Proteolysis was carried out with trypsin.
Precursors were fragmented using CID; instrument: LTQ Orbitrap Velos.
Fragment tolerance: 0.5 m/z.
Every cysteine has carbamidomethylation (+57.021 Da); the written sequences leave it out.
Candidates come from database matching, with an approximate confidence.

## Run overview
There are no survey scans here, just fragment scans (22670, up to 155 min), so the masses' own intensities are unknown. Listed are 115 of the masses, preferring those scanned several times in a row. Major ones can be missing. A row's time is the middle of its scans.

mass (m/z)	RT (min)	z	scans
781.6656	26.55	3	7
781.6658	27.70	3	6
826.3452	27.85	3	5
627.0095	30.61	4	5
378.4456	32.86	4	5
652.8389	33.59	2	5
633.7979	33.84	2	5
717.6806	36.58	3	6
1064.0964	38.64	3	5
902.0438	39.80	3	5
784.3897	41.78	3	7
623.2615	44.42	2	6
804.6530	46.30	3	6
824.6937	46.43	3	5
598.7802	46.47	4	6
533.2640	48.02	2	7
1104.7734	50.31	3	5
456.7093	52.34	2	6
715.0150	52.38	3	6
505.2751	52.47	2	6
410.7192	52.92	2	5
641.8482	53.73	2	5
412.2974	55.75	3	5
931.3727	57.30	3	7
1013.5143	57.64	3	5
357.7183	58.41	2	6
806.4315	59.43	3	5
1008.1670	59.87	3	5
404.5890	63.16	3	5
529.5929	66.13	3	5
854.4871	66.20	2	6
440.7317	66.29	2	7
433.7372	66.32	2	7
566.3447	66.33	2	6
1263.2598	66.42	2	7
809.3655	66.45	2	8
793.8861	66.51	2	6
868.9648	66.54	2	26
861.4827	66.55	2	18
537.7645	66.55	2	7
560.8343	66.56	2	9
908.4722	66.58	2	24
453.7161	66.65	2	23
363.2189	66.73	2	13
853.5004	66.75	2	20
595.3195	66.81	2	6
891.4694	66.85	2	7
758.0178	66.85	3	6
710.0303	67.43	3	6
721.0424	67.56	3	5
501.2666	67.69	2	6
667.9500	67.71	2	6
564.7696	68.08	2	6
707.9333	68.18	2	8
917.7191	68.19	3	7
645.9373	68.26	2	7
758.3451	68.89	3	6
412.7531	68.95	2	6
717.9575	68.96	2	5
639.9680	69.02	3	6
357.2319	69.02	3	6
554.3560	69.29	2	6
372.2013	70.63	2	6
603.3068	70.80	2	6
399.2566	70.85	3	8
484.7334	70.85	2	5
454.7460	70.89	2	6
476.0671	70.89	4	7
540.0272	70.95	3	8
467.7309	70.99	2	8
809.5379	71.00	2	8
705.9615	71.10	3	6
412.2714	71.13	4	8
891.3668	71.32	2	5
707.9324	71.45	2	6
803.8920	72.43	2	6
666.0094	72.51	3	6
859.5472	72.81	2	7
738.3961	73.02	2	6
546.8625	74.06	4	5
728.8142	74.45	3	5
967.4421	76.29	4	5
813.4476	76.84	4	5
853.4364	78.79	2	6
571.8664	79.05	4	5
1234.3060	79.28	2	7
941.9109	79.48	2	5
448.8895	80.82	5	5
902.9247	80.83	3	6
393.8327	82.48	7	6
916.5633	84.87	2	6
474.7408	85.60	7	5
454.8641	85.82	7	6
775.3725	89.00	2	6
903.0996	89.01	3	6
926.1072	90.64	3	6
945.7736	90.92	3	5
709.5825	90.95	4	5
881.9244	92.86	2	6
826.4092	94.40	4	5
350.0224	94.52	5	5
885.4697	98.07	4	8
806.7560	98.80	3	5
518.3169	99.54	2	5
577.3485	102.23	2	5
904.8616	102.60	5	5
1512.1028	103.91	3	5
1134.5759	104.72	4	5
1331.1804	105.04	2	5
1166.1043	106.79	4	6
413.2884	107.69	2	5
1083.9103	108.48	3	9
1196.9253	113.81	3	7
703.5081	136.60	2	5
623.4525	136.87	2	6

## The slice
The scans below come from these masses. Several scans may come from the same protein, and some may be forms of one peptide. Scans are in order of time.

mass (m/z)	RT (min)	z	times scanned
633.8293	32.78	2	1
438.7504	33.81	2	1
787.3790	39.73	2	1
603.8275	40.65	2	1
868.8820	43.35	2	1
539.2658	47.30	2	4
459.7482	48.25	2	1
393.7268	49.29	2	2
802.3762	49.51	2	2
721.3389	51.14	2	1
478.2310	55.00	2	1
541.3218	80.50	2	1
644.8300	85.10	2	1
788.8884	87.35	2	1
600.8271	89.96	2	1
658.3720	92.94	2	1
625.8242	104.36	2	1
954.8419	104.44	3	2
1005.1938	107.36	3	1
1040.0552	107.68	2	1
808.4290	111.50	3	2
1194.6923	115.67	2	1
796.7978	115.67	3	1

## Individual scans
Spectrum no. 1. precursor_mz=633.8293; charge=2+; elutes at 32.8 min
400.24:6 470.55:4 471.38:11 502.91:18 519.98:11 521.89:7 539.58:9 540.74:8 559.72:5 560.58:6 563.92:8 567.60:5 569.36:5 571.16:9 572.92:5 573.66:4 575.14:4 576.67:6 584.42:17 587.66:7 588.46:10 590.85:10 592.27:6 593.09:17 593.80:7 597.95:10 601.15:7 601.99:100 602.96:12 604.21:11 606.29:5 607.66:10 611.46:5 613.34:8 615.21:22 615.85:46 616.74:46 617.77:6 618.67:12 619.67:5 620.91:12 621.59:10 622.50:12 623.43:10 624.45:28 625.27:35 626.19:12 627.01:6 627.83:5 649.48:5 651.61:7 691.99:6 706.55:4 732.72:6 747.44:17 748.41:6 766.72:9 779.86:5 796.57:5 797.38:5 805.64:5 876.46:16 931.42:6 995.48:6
Proposed sequence: M(ox)DKEYLAKPR
ID confidence: very strong
Peaks accounted for:
400.24 → y3
471.38 → y4
502.91 → y8²⁺
584.42 → y5
625.27 → p-H2O²⁺
747.44 → y6
748.41 → y6 isotope
876.46 → y7
995.48 → b8

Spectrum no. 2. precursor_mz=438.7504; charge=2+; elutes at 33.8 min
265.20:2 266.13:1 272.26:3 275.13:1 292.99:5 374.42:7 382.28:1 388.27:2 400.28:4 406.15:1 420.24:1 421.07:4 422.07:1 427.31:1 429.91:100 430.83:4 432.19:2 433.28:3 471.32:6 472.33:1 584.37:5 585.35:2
Against scan 1, the neutral mass is about 390.16 Da lighter. Recurring here: that scan's y3, y4 and y5.
Proposed sequence: EYLAKPR
ID confidence: very strong
Peaks accounted for:
265.20 → a2
272.26 → y2
374.42 → y6²⁺
388.27 → b3-H2O
400.28 → y3
429.91 → p-H2O²⁺
471.32 → y4
472.33 → y4 isotope
584.37 → y5
585.35 → y5 isotope

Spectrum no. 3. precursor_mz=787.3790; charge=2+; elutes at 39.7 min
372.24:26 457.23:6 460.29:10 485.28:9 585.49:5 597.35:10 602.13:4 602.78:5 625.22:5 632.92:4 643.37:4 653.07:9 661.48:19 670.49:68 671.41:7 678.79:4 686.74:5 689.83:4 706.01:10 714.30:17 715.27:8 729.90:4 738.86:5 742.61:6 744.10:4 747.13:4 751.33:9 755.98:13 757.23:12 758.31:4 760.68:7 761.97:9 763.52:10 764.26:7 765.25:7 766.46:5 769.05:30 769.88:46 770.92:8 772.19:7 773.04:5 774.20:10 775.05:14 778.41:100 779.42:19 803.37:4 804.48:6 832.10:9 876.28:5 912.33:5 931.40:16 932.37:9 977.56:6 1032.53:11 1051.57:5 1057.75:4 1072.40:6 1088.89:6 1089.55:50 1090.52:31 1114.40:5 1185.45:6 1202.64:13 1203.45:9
Proposed sequence: YAHLGTGNYHAGNAK
ID confidence: very strong
Peaks accounted for:
372.24 → b3
457.23 → a4
460.29 → y5
485.28 → b4
597.35 → y6
643.37 → b6
661.48 → y13-H2O²⁺
670.49 → y13²⁺
706.01 → y14²⁺
778.41 → p-H2O²⁺
931.40 → y9
932.37 → y9 isotope
977.56 → b9
1032.53 → y10
1089.55 → y11
1090.52 → y11 isotope
1114.40 → b10
1202.64 → y12
1203.45 → y12 isotope

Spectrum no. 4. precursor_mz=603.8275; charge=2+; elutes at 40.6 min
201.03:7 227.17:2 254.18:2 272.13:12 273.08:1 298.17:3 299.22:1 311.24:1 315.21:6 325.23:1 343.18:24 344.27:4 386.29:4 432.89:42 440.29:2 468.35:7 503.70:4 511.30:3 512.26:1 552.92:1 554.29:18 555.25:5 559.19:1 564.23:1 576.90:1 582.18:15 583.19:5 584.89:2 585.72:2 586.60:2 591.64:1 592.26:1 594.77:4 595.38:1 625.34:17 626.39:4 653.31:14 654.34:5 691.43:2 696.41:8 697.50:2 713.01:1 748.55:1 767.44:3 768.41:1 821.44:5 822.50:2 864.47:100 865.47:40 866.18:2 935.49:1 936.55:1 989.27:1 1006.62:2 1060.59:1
Proposed sequence: EAAAPAAAPAPAAK
ID confidence: weak
Other contenders: EAAPAAAAPAPAAK, very weak
The order of two neighbouring residues is in doubt.
Peaks accounted for (best match):
272.13 → b3
315.21 → a4
343.18 → b4
386.29 → y4
432.89 → y10²⁺
468.35 → y11²⁺
503.70 → y12²⁺
511.30 → b6
512.26 → b6 isotope
554.29 → y6
555.25 → y6 isotope
582.18 → b7
583.19 → b7 isotope
594.77 → p-H2O²⁺
625.34 → y7
626.39 → y7 isotope
653.31 → b8
654.34 → b8 isotope
696.41 → y8
697.50 → y8 isotope
767.44 → y9
768.41 → y9 isotope
821.44 → b10
822.50 → b10 isotope
864.47 → y10
865.47 → y10 isotope
1006.62 → y12

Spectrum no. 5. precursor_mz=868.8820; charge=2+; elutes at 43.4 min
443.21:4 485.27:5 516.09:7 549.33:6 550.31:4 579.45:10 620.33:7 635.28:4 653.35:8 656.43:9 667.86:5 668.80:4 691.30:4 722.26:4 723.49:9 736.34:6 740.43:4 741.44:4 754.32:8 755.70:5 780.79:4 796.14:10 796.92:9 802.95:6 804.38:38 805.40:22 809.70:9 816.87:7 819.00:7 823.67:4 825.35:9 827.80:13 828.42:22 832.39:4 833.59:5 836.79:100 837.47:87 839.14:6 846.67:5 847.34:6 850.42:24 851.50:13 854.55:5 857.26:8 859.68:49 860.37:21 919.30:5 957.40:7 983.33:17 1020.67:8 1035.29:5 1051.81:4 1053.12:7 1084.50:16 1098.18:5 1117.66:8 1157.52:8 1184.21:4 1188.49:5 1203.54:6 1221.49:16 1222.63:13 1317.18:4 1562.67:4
Proposed sequence: TGDEIHTSM(ox)EAGAM(ox)VR
ID confidence: strong
Peaks accounted for:
516.09 → b5
549.33 → y5
620.33 → y6
635.28 → b6-H2O
653.35 → b6
667.86 → y12²⁺
723.49 → y13-H2O²⁺ or b14-H2O²⁺
736.34 → b7-H2O
754.32 → b7
859.68 → p-H2O²⁺
983.33 → y9
1084.50 → y10
1188.49 → b11
1203.54 → y11-H2O
1221.49 → y11
1222.63 → y11 isotope
1562.67 → b15

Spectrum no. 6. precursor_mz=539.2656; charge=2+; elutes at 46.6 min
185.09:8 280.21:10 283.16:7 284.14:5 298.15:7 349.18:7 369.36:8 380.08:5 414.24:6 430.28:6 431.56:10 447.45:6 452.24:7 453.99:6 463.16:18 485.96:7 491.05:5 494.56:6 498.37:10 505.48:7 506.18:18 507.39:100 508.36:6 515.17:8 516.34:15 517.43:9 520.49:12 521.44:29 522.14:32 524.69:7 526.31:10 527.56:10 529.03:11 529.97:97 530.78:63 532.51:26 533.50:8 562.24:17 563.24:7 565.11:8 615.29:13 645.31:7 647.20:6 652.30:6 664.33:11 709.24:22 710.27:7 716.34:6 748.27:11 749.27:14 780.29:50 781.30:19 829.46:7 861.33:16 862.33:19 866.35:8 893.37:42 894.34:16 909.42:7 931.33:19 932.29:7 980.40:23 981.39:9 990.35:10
Proposed sequence: PSLAM(ox)VNSDK
ID confidence: very strong
Peaks accounted for:
185.09 → b2
280.21 → b3-H2O
298.15 → b3
349.18 → y3
463.16 → y4
516.34 → b5
529.97 → p-H2O²⁺
562.24 → y5
563.24 → y5 isotope
615.29 → b6
709.24 → y6
710.27 → y6 isotope
780.29 → y7
781.30 → y7 isotope
893.37 → y8
894.34 → y8 isotope
931.33 → b9
932.29 → b9 isotope
980.40 → y9
981.39 → y9 isotope

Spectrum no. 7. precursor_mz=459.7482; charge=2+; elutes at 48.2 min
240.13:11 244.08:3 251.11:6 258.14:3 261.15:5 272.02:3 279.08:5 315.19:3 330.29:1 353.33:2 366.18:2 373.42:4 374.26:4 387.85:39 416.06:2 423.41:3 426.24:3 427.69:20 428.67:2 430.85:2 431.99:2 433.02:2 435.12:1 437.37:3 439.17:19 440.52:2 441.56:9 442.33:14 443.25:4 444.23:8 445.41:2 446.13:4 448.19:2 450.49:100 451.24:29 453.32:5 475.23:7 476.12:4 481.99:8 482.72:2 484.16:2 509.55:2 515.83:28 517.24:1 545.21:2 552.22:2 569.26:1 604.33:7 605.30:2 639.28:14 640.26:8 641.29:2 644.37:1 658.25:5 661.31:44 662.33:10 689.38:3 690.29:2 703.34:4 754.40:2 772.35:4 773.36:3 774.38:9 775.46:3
Proposed sequence: GSLGETLNK
ID confidence: very strong
Peaks accounted for:
240.13 → b3-H2O
244.08 → y2-NH3
258.14 → b3
261.15 → y2
315.19 → b4
387.85 → y7²⁺
426.24 → b5-H2O
444.23 → b5
445.41 → b5 isotope
450.49 → p-H2O²⁺
475.23 → y4
545.21 → b6
604.33 → y5
605.30 → y5 isotope
658.25 → b7
661.31 → y6
662.33 → y6 isotope
772.35 → b8
773.36 → b8 isotope
774.38 → y7
775.46 → y7 isotope

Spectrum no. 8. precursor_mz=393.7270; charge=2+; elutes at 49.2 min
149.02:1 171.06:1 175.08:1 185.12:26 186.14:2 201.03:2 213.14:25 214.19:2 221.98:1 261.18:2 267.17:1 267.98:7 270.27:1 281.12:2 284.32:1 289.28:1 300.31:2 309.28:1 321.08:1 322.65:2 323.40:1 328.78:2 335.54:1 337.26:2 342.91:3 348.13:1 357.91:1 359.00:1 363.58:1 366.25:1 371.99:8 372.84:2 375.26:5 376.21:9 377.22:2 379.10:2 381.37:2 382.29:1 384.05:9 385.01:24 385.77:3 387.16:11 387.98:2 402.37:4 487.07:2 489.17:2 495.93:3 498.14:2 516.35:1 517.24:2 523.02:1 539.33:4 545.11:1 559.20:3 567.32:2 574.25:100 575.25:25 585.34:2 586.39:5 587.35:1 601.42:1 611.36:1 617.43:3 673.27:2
Proposed sequence: LVGDLNR
ID confidence: very strong
Peaks accounted for:
185.12 → a2
213.14 → b2
402.37 → y3
498.14 → b5
517.24 → y4
574.25 → y5
575.25 → y5 isotope
673.27 → y6

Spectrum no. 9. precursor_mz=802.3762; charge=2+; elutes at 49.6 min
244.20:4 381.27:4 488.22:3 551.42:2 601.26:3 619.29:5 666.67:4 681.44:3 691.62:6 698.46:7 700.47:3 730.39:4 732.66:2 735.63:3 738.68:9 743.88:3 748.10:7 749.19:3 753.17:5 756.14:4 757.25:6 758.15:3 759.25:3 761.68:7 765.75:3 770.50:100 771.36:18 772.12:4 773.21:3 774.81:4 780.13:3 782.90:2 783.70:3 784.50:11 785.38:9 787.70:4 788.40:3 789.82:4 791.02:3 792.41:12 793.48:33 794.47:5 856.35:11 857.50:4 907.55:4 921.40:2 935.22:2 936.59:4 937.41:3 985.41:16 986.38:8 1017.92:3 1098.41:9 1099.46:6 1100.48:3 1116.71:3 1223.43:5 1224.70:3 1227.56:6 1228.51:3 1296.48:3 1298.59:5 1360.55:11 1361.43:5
Proposed sequence: M(ox)GTAEIESAM(ox)VAHPK
ID confidence: very strong
Peaks accounted for:
244.20 → y2
381.27 → y3
488.22 → b5-H2O
551.42 → y5
601.26 → b6-H2O
619.29 → b6
698.46 → y6
793.48 → p-H2O²⁺
856.35 → y8
857.50 → y8 isotope
985.41 → y9
986.38 → y9 isotope
1098.41 → y10
1099.46 → y10 isotope
1223.43 → b12
1227.56 → y11
1228.51 → y11 isotope
1298.59 → y12
1360.55 → b13
1361.43 → b13 isotope

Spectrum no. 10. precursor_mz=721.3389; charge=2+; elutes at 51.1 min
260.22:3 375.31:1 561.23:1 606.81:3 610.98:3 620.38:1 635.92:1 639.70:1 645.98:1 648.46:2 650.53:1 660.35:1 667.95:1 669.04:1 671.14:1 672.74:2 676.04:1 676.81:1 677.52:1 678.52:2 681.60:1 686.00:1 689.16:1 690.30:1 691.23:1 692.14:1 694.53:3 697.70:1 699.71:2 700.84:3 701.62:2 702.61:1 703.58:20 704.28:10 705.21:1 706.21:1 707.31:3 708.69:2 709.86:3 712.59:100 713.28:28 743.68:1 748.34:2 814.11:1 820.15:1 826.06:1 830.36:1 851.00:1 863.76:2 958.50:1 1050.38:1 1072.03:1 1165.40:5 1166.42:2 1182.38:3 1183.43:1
Proposed sequence: QTSFDDHHVDIK
ID confidence: very strong
Peaks accounted for:
260.22 → y2
606.81 → y10²⁺
712.59 → p-H2O²⁺
713.28 → p-NH3²⁺
1165.40 → b10-NH3
1166.42 → b10-NH3 isotope
1182.38 → b10
1183.43 → b10 isotope

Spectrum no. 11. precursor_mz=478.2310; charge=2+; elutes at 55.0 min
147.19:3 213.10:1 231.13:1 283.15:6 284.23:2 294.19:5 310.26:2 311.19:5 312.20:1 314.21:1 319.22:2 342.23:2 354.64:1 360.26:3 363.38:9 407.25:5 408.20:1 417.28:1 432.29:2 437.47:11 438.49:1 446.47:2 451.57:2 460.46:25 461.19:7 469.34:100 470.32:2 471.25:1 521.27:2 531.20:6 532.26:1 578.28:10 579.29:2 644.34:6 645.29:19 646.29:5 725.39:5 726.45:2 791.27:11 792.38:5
Proposed sequence: ETFGNIM(ox)K
ID confidence: very strong
Peaks accounted for:
147.19 → y1
294.19 → y2
360.26 → b3-H2O
363.38 → y6²⁺
407.25 → y3
408.20 → y3 isotope
469.34 → p-H2O²⁺
531.20 → b5-H2O
578.28 → y5
579.29 → y5 isotope
644.34 → b6-H2O
645.29 → b6-NH3
646.29 → b6-NH3 isotope
725.39 → y6
726.45 → y6 isotope
791.27 → b7-H2O

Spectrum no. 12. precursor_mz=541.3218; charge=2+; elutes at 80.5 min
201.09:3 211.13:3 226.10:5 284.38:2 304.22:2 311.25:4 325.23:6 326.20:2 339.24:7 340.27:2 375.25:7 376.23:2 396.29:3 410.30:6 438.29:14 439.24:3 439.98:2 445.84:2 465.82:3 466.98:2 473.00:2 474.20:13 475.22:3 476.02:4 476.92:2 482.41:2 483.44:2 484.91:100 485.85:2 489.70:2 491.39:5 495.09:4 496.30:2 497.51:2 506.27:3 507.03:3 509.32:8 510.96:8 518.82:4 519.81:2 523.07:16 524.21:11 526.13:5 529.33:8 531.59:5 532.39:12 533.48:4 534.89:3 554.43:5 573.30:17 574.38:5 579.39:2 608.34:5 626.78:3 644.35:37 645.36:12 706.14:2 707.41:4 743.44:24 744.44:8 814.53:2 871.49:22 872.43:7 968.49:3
Proposed sequence: LPGAVAVVAER
ID confidence: very strong
Peaks accounted for:
211.13 → b2
304.22 → y2
311.25 → a4
339.24 → b4
375.25 → y3
376.23 → y3 isotope
410.30 → a5
438.29 → b5
439.24 → b5 isotope
474.20 → y4
475.22 → y4 isotope
484.91 → y10²⁺
491.39 → b6-H2O
509.32 → b6
532.39 → p-H2O²⁺
573.30 → y5
574.38 → y5 isotope
608.34 → b7
644.35 → y6
645.36 → y6 isotope
707.41 → b8
743.44 → y7
744.44 → y7 isotope
814.53 → y8
871.49 → y9
872.43 → y9 isotope
968.49 → y10

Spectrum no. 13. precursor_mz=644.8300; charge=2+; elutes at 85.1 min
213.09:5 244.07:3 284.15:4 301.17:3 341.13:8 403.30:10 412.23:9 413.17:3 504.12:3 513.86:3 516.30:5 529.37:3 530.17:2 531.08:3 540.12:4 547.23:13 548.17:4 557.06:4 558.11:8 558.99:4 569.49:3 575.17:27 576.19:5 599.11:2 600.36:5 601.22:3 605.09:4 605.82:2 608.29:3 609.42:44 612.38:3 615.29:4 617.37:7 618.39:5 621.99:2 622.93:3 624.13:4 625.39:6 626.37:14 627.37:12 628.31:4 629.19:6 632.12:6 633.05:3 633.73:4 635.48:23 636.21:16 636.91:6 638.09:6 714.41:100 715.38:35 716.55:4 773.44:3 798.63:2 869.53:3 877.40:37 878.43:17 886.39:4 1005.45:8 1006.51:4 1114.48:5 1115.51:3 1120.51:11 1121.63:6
Proposed sequence: APDQYPTILDR
ID confidence: very strong
Peaks accounted for:
284.15 → b3
403.30 → y3
412.23 → b4
413.17 → b4 isotope
516.30 → y4
547.23 → a5
558.11 → b5-NH3
575.17 → b5
576.19 → b5 isotope
609.42 → y10²⁺
617.37 → y5
635.48 → p-H2O²⁺
714.41 → y6
715.38 → y6 isotope
773.44 → b7
869.53 → b8-NH3
877.40 → y7
878.43 → y7 isotope
886.39 → b8
1005.45 → y8
1006.51 → y8 isotope
1114.48 → b10
1115.51 → b10 isotope
1120.51 → y9
1121.63 → y9 isotope

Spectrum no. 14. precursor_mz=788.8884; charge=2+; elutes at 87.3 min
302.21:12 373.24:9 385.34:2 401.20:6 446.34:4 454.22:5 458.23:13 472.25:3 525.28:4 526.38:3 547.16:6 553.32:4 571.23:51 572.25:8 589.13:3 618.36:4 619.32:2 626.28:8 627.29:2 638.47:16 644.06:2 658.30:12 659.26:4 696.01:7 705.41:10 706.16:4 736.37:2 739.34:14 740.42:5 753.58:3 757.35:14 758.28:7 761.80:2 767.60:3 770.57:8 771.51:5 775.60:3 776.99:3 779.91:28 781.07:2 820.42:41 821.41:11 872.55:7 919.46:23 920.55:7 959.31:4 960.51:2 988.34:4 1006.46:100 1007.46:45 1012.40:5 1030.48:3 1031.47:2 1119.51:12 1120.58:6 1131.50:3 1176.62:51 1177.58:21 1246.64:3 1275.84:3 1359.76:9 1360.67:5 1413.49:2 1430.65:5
Proposed sequence: unidentified

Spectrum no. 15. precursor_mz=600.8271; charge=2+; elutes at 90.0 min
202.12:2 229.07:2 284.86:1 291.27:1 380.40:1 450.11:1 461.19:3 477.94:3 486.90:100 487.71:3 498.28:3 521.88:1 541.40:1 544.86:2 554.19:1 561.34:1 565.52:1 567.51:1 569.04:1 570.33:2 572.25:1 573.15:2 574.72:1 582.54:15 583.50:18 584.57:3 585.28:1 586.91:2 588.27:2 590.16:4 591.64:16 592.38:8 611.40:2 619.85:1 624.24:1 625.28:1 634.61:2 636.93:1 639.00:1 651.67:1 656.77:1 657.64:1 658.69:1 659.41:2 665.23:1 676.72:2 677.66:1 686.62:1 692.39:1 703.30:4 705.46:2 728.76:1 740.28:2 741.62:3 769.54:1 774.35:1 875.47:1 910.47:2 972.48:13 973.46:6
Proposed sequence: LDPTALEGLSGK
ID confidence: very strong
Peaks accounted for:
229.07 → b2
461.19 → y5
486.90 → y10²⁺
498.28 → b5
590.16 → y6
591.64 → p-H2O²⁺
703.30 → y7
740.28 → b7
910.47 → b9
972.48 → y10
973.46 → y10 isotope

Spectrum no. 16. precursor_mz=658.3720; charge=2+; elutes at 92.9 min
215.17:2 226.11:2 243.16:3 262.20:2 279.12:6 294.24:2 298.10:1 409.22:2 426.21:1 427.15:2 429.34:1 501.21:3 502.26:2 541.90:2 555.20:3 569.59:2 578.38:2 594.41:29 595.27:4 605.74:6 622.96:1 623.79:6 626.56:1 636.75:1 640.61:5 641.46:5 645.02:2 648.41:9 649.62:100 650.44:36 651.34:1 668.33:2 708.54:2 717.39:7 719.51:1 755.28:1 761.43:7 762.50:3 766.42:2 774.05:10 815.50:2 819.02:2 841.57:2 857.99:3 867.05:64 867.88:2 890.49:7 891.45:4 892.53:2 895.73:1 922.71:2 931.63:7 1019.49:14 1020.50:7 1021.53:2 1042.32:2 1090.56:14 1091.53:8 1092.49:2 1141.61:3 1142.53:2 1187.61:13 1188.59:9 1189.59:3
Proposed sequence: KPAEELFNLVR
ID confidence: very strong
Peaks accounted for:
279.12 → b3-H2O
501.21 → y4
555.20 → b5
594.41 → y10²⁺
648.41 → y5
649.62 → p-H2O²⁺
668.33 → b6
761.43 → y6
762.50 → y6 isotope
890.49 → y7
891.45 → y7 isotope
1019.49 → y8
1020.50 → y8 isotope
1090.56 → y9
1091.53 → y9 isotope
1141.61 → b10
1142.53 → b10 isotope
1187.61 → y10
1188.59 → y10 isotope

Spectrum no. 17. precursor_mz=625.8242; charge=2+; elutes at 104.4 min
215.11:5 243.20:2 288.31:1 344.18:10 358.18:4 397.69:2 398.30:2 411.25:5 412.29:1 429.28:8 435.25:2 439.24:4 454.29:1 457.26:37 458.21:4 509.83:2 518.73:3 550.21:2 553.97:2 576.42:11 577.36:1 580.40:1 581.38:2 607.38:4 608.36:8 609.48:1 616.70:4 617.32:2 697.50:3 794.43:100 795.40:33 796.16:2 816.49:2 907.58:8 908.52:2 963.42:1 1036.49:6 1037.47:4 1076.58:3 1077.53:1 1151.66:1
Proposed sequence: VDELPFDFVR(me)
ID confidence: moderate
Peaks accounted for:
215.11 → b2
344.18 → b3
397.69 → y6²⁺
429.28 → a4
435.25 → y3
439.24 → b4-H2O
457.26 → b4
458.21 → b4 isotope
518.73 → y8²⁺
576.42 → y9²⁺
697.50 → y5
794.43 → y6
795.40 → y6 isotope
816.49 → b7
907.58 → y7
908.52 → y7 isotope
1036.49 → y8
1037.47 → y8 isotope

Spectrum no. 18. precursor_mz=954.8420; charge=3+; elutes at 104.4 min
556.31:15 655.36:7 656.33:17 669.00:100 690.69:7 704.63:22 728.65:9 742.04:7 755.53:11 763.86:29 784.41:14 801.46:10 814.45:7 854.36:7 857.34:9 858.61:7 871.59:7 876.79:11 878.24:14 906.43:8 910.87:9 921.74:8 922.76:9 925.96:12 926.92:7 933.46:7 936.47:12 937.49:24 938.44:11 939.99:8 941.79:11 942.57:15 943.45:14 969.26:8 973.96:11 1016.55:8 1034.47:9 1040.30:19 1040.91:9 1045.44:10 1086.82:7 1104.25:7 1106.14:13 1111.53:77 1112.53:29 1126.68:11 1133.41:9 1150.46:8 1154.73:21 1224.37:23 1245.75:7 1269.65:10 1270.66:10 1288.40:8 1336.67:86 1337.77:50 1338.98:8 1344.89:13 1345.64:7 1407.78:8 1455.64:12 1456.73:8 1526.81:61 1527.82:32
Proposed sequence: ELAAEAAKPTWTWAPQPEATALLGAIR
ID confidence: strong
Peaks accounted for:
556.31 → y11²⁺
656.33 → b7
669.00 → y13²⁺
704.63 → y14²⁺
728.65 → b13²⁺
763.86 → b14²⁺
784.41 → b8
814.45 → y8
876.79 → b16²⁺
1040.30 → y19²⁺
1104.25 → y20²⁺
1111.53 → y11
1112.53 → y11 isotope
1150.46 → b11-H2O
1224.37 → b23²⁺
1269.65 → b12
1288.40 → b25²⁺
1336.67 → y13
1337.77 → y13 isotope
1344.89 → b26²⁺
1407.78 → y14
1455.64 → b13
1456.73 → b13 isotope
1526.81 → b14
1527.82 → b14 isotope

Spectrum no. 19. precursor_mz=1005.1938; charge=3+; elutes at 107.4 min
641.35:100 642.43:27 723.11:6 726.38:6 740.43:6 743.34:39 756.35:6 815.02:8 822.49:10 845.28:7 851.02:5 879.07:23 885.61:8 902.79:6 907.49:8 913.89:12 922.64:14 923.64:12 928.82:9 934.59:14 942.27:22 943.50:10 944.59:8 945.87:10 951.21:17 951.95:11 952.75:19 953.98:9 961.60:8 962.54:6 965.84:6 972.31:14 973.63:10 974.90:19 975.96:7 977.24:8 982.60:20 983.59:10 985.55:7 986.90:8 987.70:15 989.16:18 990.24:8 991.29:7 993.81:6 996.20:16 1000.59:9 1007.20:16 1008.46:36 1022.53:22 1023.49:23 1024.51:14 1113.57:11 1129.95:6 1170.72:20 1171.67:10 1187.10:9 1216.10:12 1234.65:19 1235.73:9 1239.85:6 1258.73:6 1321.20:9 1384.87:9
Proposed sequence: KTDPDIAAM(ox)IGTSAALAISGIPFDGPIGAAR
ID confidence: strong
Peaks accounted for:
641.35 → y7
642.43 → y7 isotope
756.35 → y8
822.49 → b17²⁺
879.07 → b18²⁺
922.64 → b19²⁺
951.21 → b20²⁺
982.60 → y10-H2O
983.59 → y10-H2O isotope
1000.59 → y10
1113.57 → y11
1170.72 → y12
1171.67 → y12 isotope
1187.10 → b24²⁺
1216.10 → b25²⁺
1384.87 → b29²⁺

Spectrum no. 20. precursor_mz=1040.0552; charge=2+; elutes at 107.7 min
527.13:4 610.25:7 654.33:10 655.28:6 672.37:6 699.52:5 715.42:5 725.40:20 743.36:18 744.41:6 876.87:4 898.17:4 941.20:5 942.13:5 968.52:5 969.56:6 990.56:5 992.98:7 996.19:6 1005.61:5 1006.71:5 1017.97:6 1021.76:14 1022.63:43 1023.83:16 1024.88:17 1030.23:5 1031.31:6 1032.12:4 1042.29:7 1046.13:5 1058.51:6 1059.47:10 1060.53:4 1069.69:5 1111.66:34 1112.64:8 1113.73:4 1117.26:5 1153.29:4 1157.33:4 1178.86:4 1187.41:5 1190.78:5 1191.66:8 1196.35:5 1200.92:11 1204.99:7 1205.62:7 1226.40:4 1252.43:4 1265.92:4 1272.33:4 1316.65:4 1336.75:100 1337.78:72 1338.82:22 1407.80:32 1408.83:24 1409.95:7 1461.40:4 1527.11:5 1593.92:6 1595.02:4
Against scan 18, the neutral mass is about 783.41 Da lighter. The peaks in common include scan 18's y11, y13 and y14. Shifted by that mass: scan 18's b13 to 672.37 (b5 here), b14 to 743.36 (b6 here).
Proposed sequence: PTWTWAPQPEATALLGAIR
ID confidence: strong
Peaks accounted for:
654.33 → b5-H2O
672.37 → b5
715.42 → a6
725.40 → b6-H2O
743.36 → b6
744.41 → b6 isotope
941.20 → y17²⁺
968.52 → b8
1111.66 → y11
1112.64 → y11 isotope
1336.75 → y13
1337.78 → y13 isotope
1407.80 → y14
1408.83 → y14 isotope
1593.92 → y15
1595.02 → y15 isotope

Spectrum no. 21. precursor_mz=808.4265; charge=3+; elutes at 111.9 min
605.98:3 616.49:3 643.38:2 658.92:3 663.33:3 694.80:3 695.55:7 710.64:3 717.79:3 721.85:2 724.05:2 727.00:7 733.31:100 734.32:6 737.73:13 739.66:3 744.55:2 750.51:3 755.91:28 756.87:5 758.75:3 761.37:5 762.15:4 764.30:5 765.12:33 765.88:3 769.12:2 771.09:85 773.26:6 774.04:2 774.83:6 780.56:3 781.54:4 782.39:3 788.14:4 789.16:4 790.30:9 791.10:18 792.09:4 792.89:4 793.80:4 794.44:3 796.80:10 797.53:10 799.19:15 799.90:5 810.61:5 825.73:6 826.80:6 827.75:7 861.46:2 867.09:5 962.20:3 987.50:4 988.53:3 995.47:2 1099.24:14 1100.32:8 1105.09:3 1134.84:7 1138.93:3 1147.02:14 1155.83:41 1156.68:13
Proposed sequence: ILAEVAPTSESISVGVVDAETAHK
ID confidence: strong
Peaks accounted for:
733.31 → y22³⁺
1099.24 → y22²⁺
1147.02 → y23-H2O²⁺ or y23-NH3²⁺
1155.83 → y23²⁺

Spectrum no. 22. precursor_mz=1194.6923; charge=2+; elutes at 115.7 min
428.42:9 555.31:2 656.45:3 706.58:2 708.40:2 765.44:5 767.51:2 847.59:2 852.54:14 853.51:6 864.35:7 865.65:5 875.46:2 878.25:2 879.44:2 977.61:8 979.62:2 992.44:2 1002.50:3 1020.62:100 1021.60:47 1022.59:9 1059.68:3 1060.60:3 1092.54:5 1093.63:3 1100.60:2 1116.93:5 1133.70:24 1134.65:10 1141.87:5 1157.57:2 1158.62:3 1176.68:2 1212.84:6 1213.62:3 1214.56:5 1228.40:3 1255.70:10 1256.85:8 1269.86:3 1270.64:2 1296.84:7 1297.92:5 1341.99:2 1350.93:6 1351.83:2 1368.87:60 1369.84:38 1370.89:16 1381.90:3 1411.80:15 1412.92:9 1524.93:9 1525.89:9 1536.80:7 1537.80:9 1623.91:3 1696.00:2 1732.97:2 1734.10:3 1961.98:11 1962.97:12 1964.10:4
Proposed sequence: GVPLVLDAVIDYLPAPVDIPAIK
ID confidence: very strong
Peaks accounted for:
428.42 → y4
656.45 → y6
706.58 → y13²⁺
765.44 → b8
852.54 → y8
853.51 → y8 isotope
977.61 → b10
1020.62 → y10
1021.60 → y10 isotope
1092.54 → b11
1093.63 → b11 isotope
1133.70 → y11
1134.65 → y11 isotope
1255.70 → b12
1256.85 → b12 isotope
1296.84 → y12
1297.92 → y12 isotope
1350.93 → b13-H2O
1351.83 → b13-H2O isotope
1368.87 → b13
1369.84 → b13 isotope
1411.80 → y13
1412.92 → y13 isotope
1524.93 → y14
1525.89 → y14 isotope
1536.80 → b15
1623.91 → y15
1732.97 → b17
1734.10 → b17 isotope

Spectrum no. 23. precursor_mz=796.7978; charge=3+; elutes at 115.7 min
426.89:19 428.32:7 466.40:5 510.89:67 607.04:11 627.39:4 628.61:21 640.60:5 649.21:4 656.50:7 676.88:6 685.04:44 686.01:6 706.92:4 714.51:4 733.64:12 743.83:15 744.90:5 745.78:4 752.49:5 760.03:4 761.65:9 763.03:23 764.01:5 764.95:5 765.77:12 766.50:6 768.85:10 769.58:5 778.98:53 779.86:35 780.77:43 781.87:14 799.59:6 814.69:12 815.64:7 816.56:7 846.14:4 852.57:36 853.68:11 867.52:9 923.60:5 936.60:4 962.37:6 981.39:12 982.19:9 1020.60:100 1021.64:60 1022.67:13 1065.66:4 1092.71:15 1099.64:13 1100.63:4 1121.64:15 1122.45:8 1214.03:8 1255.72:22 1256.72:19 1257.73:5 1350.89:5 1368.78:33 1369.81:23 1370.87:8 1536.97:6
The same neutral mass as scan 22, at another charge and at about the same time. Recurring here: scan 22's b11, b12, b13, b15, y4, y6, y8 and y10.
Proposed sequence: GVPLVLDAVIDYLPAPVDIPAIK
ID confidence: strong
Peaks accounted for:
426.89 → y8²⁺
428.32 → y4
466.40 → b5
510.89 → y10²⁺
628.61 → b12²⁺
656.50 → y6
685.04 → b13²⁺
733.64 → b14²⁺
760.03 → b15-H2O²⁺
763.03 → y14²⁺
768.85 → b15²⁺
852.57 → y8
853.68 → y8 isotope
923.60 → y9
962.37 → y18²⁺
981.39 → b19²⁺
1020.60 → y10
1021.64 → y10 isotope
1092.71 → b11
1121.64 → b22²⁺
1255.72 → b12
1256.72 → b12 isotope
1350.89 → b13-H2O
1368.78 → b13
1369.81 → b13 isotope
1536.97 → b15

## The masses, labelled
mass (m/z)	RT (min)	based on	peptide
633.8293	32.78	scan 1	M(ox)DKEYLAKPR
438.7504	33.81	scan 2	EYLAKPR
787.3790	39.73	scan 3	YAHLGTGNYHAGNAK
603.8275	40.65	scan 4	EAAAPAAAPAPAAK (uncertain)
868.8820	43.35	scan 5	TGDEIHTSM(ox)EAGAM(ox)VR
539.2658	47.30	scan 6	PSLAM(ox)VNSDK
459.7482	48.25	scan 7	GSLGETLNK
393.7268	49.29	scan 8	LVGDLNR
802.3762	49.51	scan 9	M(ox)GTAEIESAM(ox)VAHPK
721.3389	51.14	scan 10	QTSFDDHHVDIK
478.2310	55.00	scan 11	ETFGNIM(ox)K
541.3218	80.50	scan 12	LPGAVAVVAER
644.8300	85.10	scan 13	APDQYPTILDR
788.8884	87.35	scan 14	unknown
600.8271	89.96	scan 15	LDPTALEGLSGK
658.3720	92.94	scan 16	KPAEELFNLVR
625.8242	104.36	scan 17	VDELPFDFVR(me) (uncertain)
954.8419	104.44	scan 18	ELAAEAAKPTWTWAPQPEATALLGAIR
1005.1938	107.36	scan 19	KTDPDIAAM(ox)IGTSAALAISGIPFDGPIGAAR
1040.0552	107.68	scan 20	PTWTWAPQPEATALLGAIR
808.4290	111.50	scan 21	ILAEVAPTSESISVGVVDAETAHK
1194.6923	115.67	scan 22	GVPLVLDAVIDYLPAPVDIPAIK
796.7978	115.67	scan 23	GVPLVLDAVIDYLPAPVDIPAIK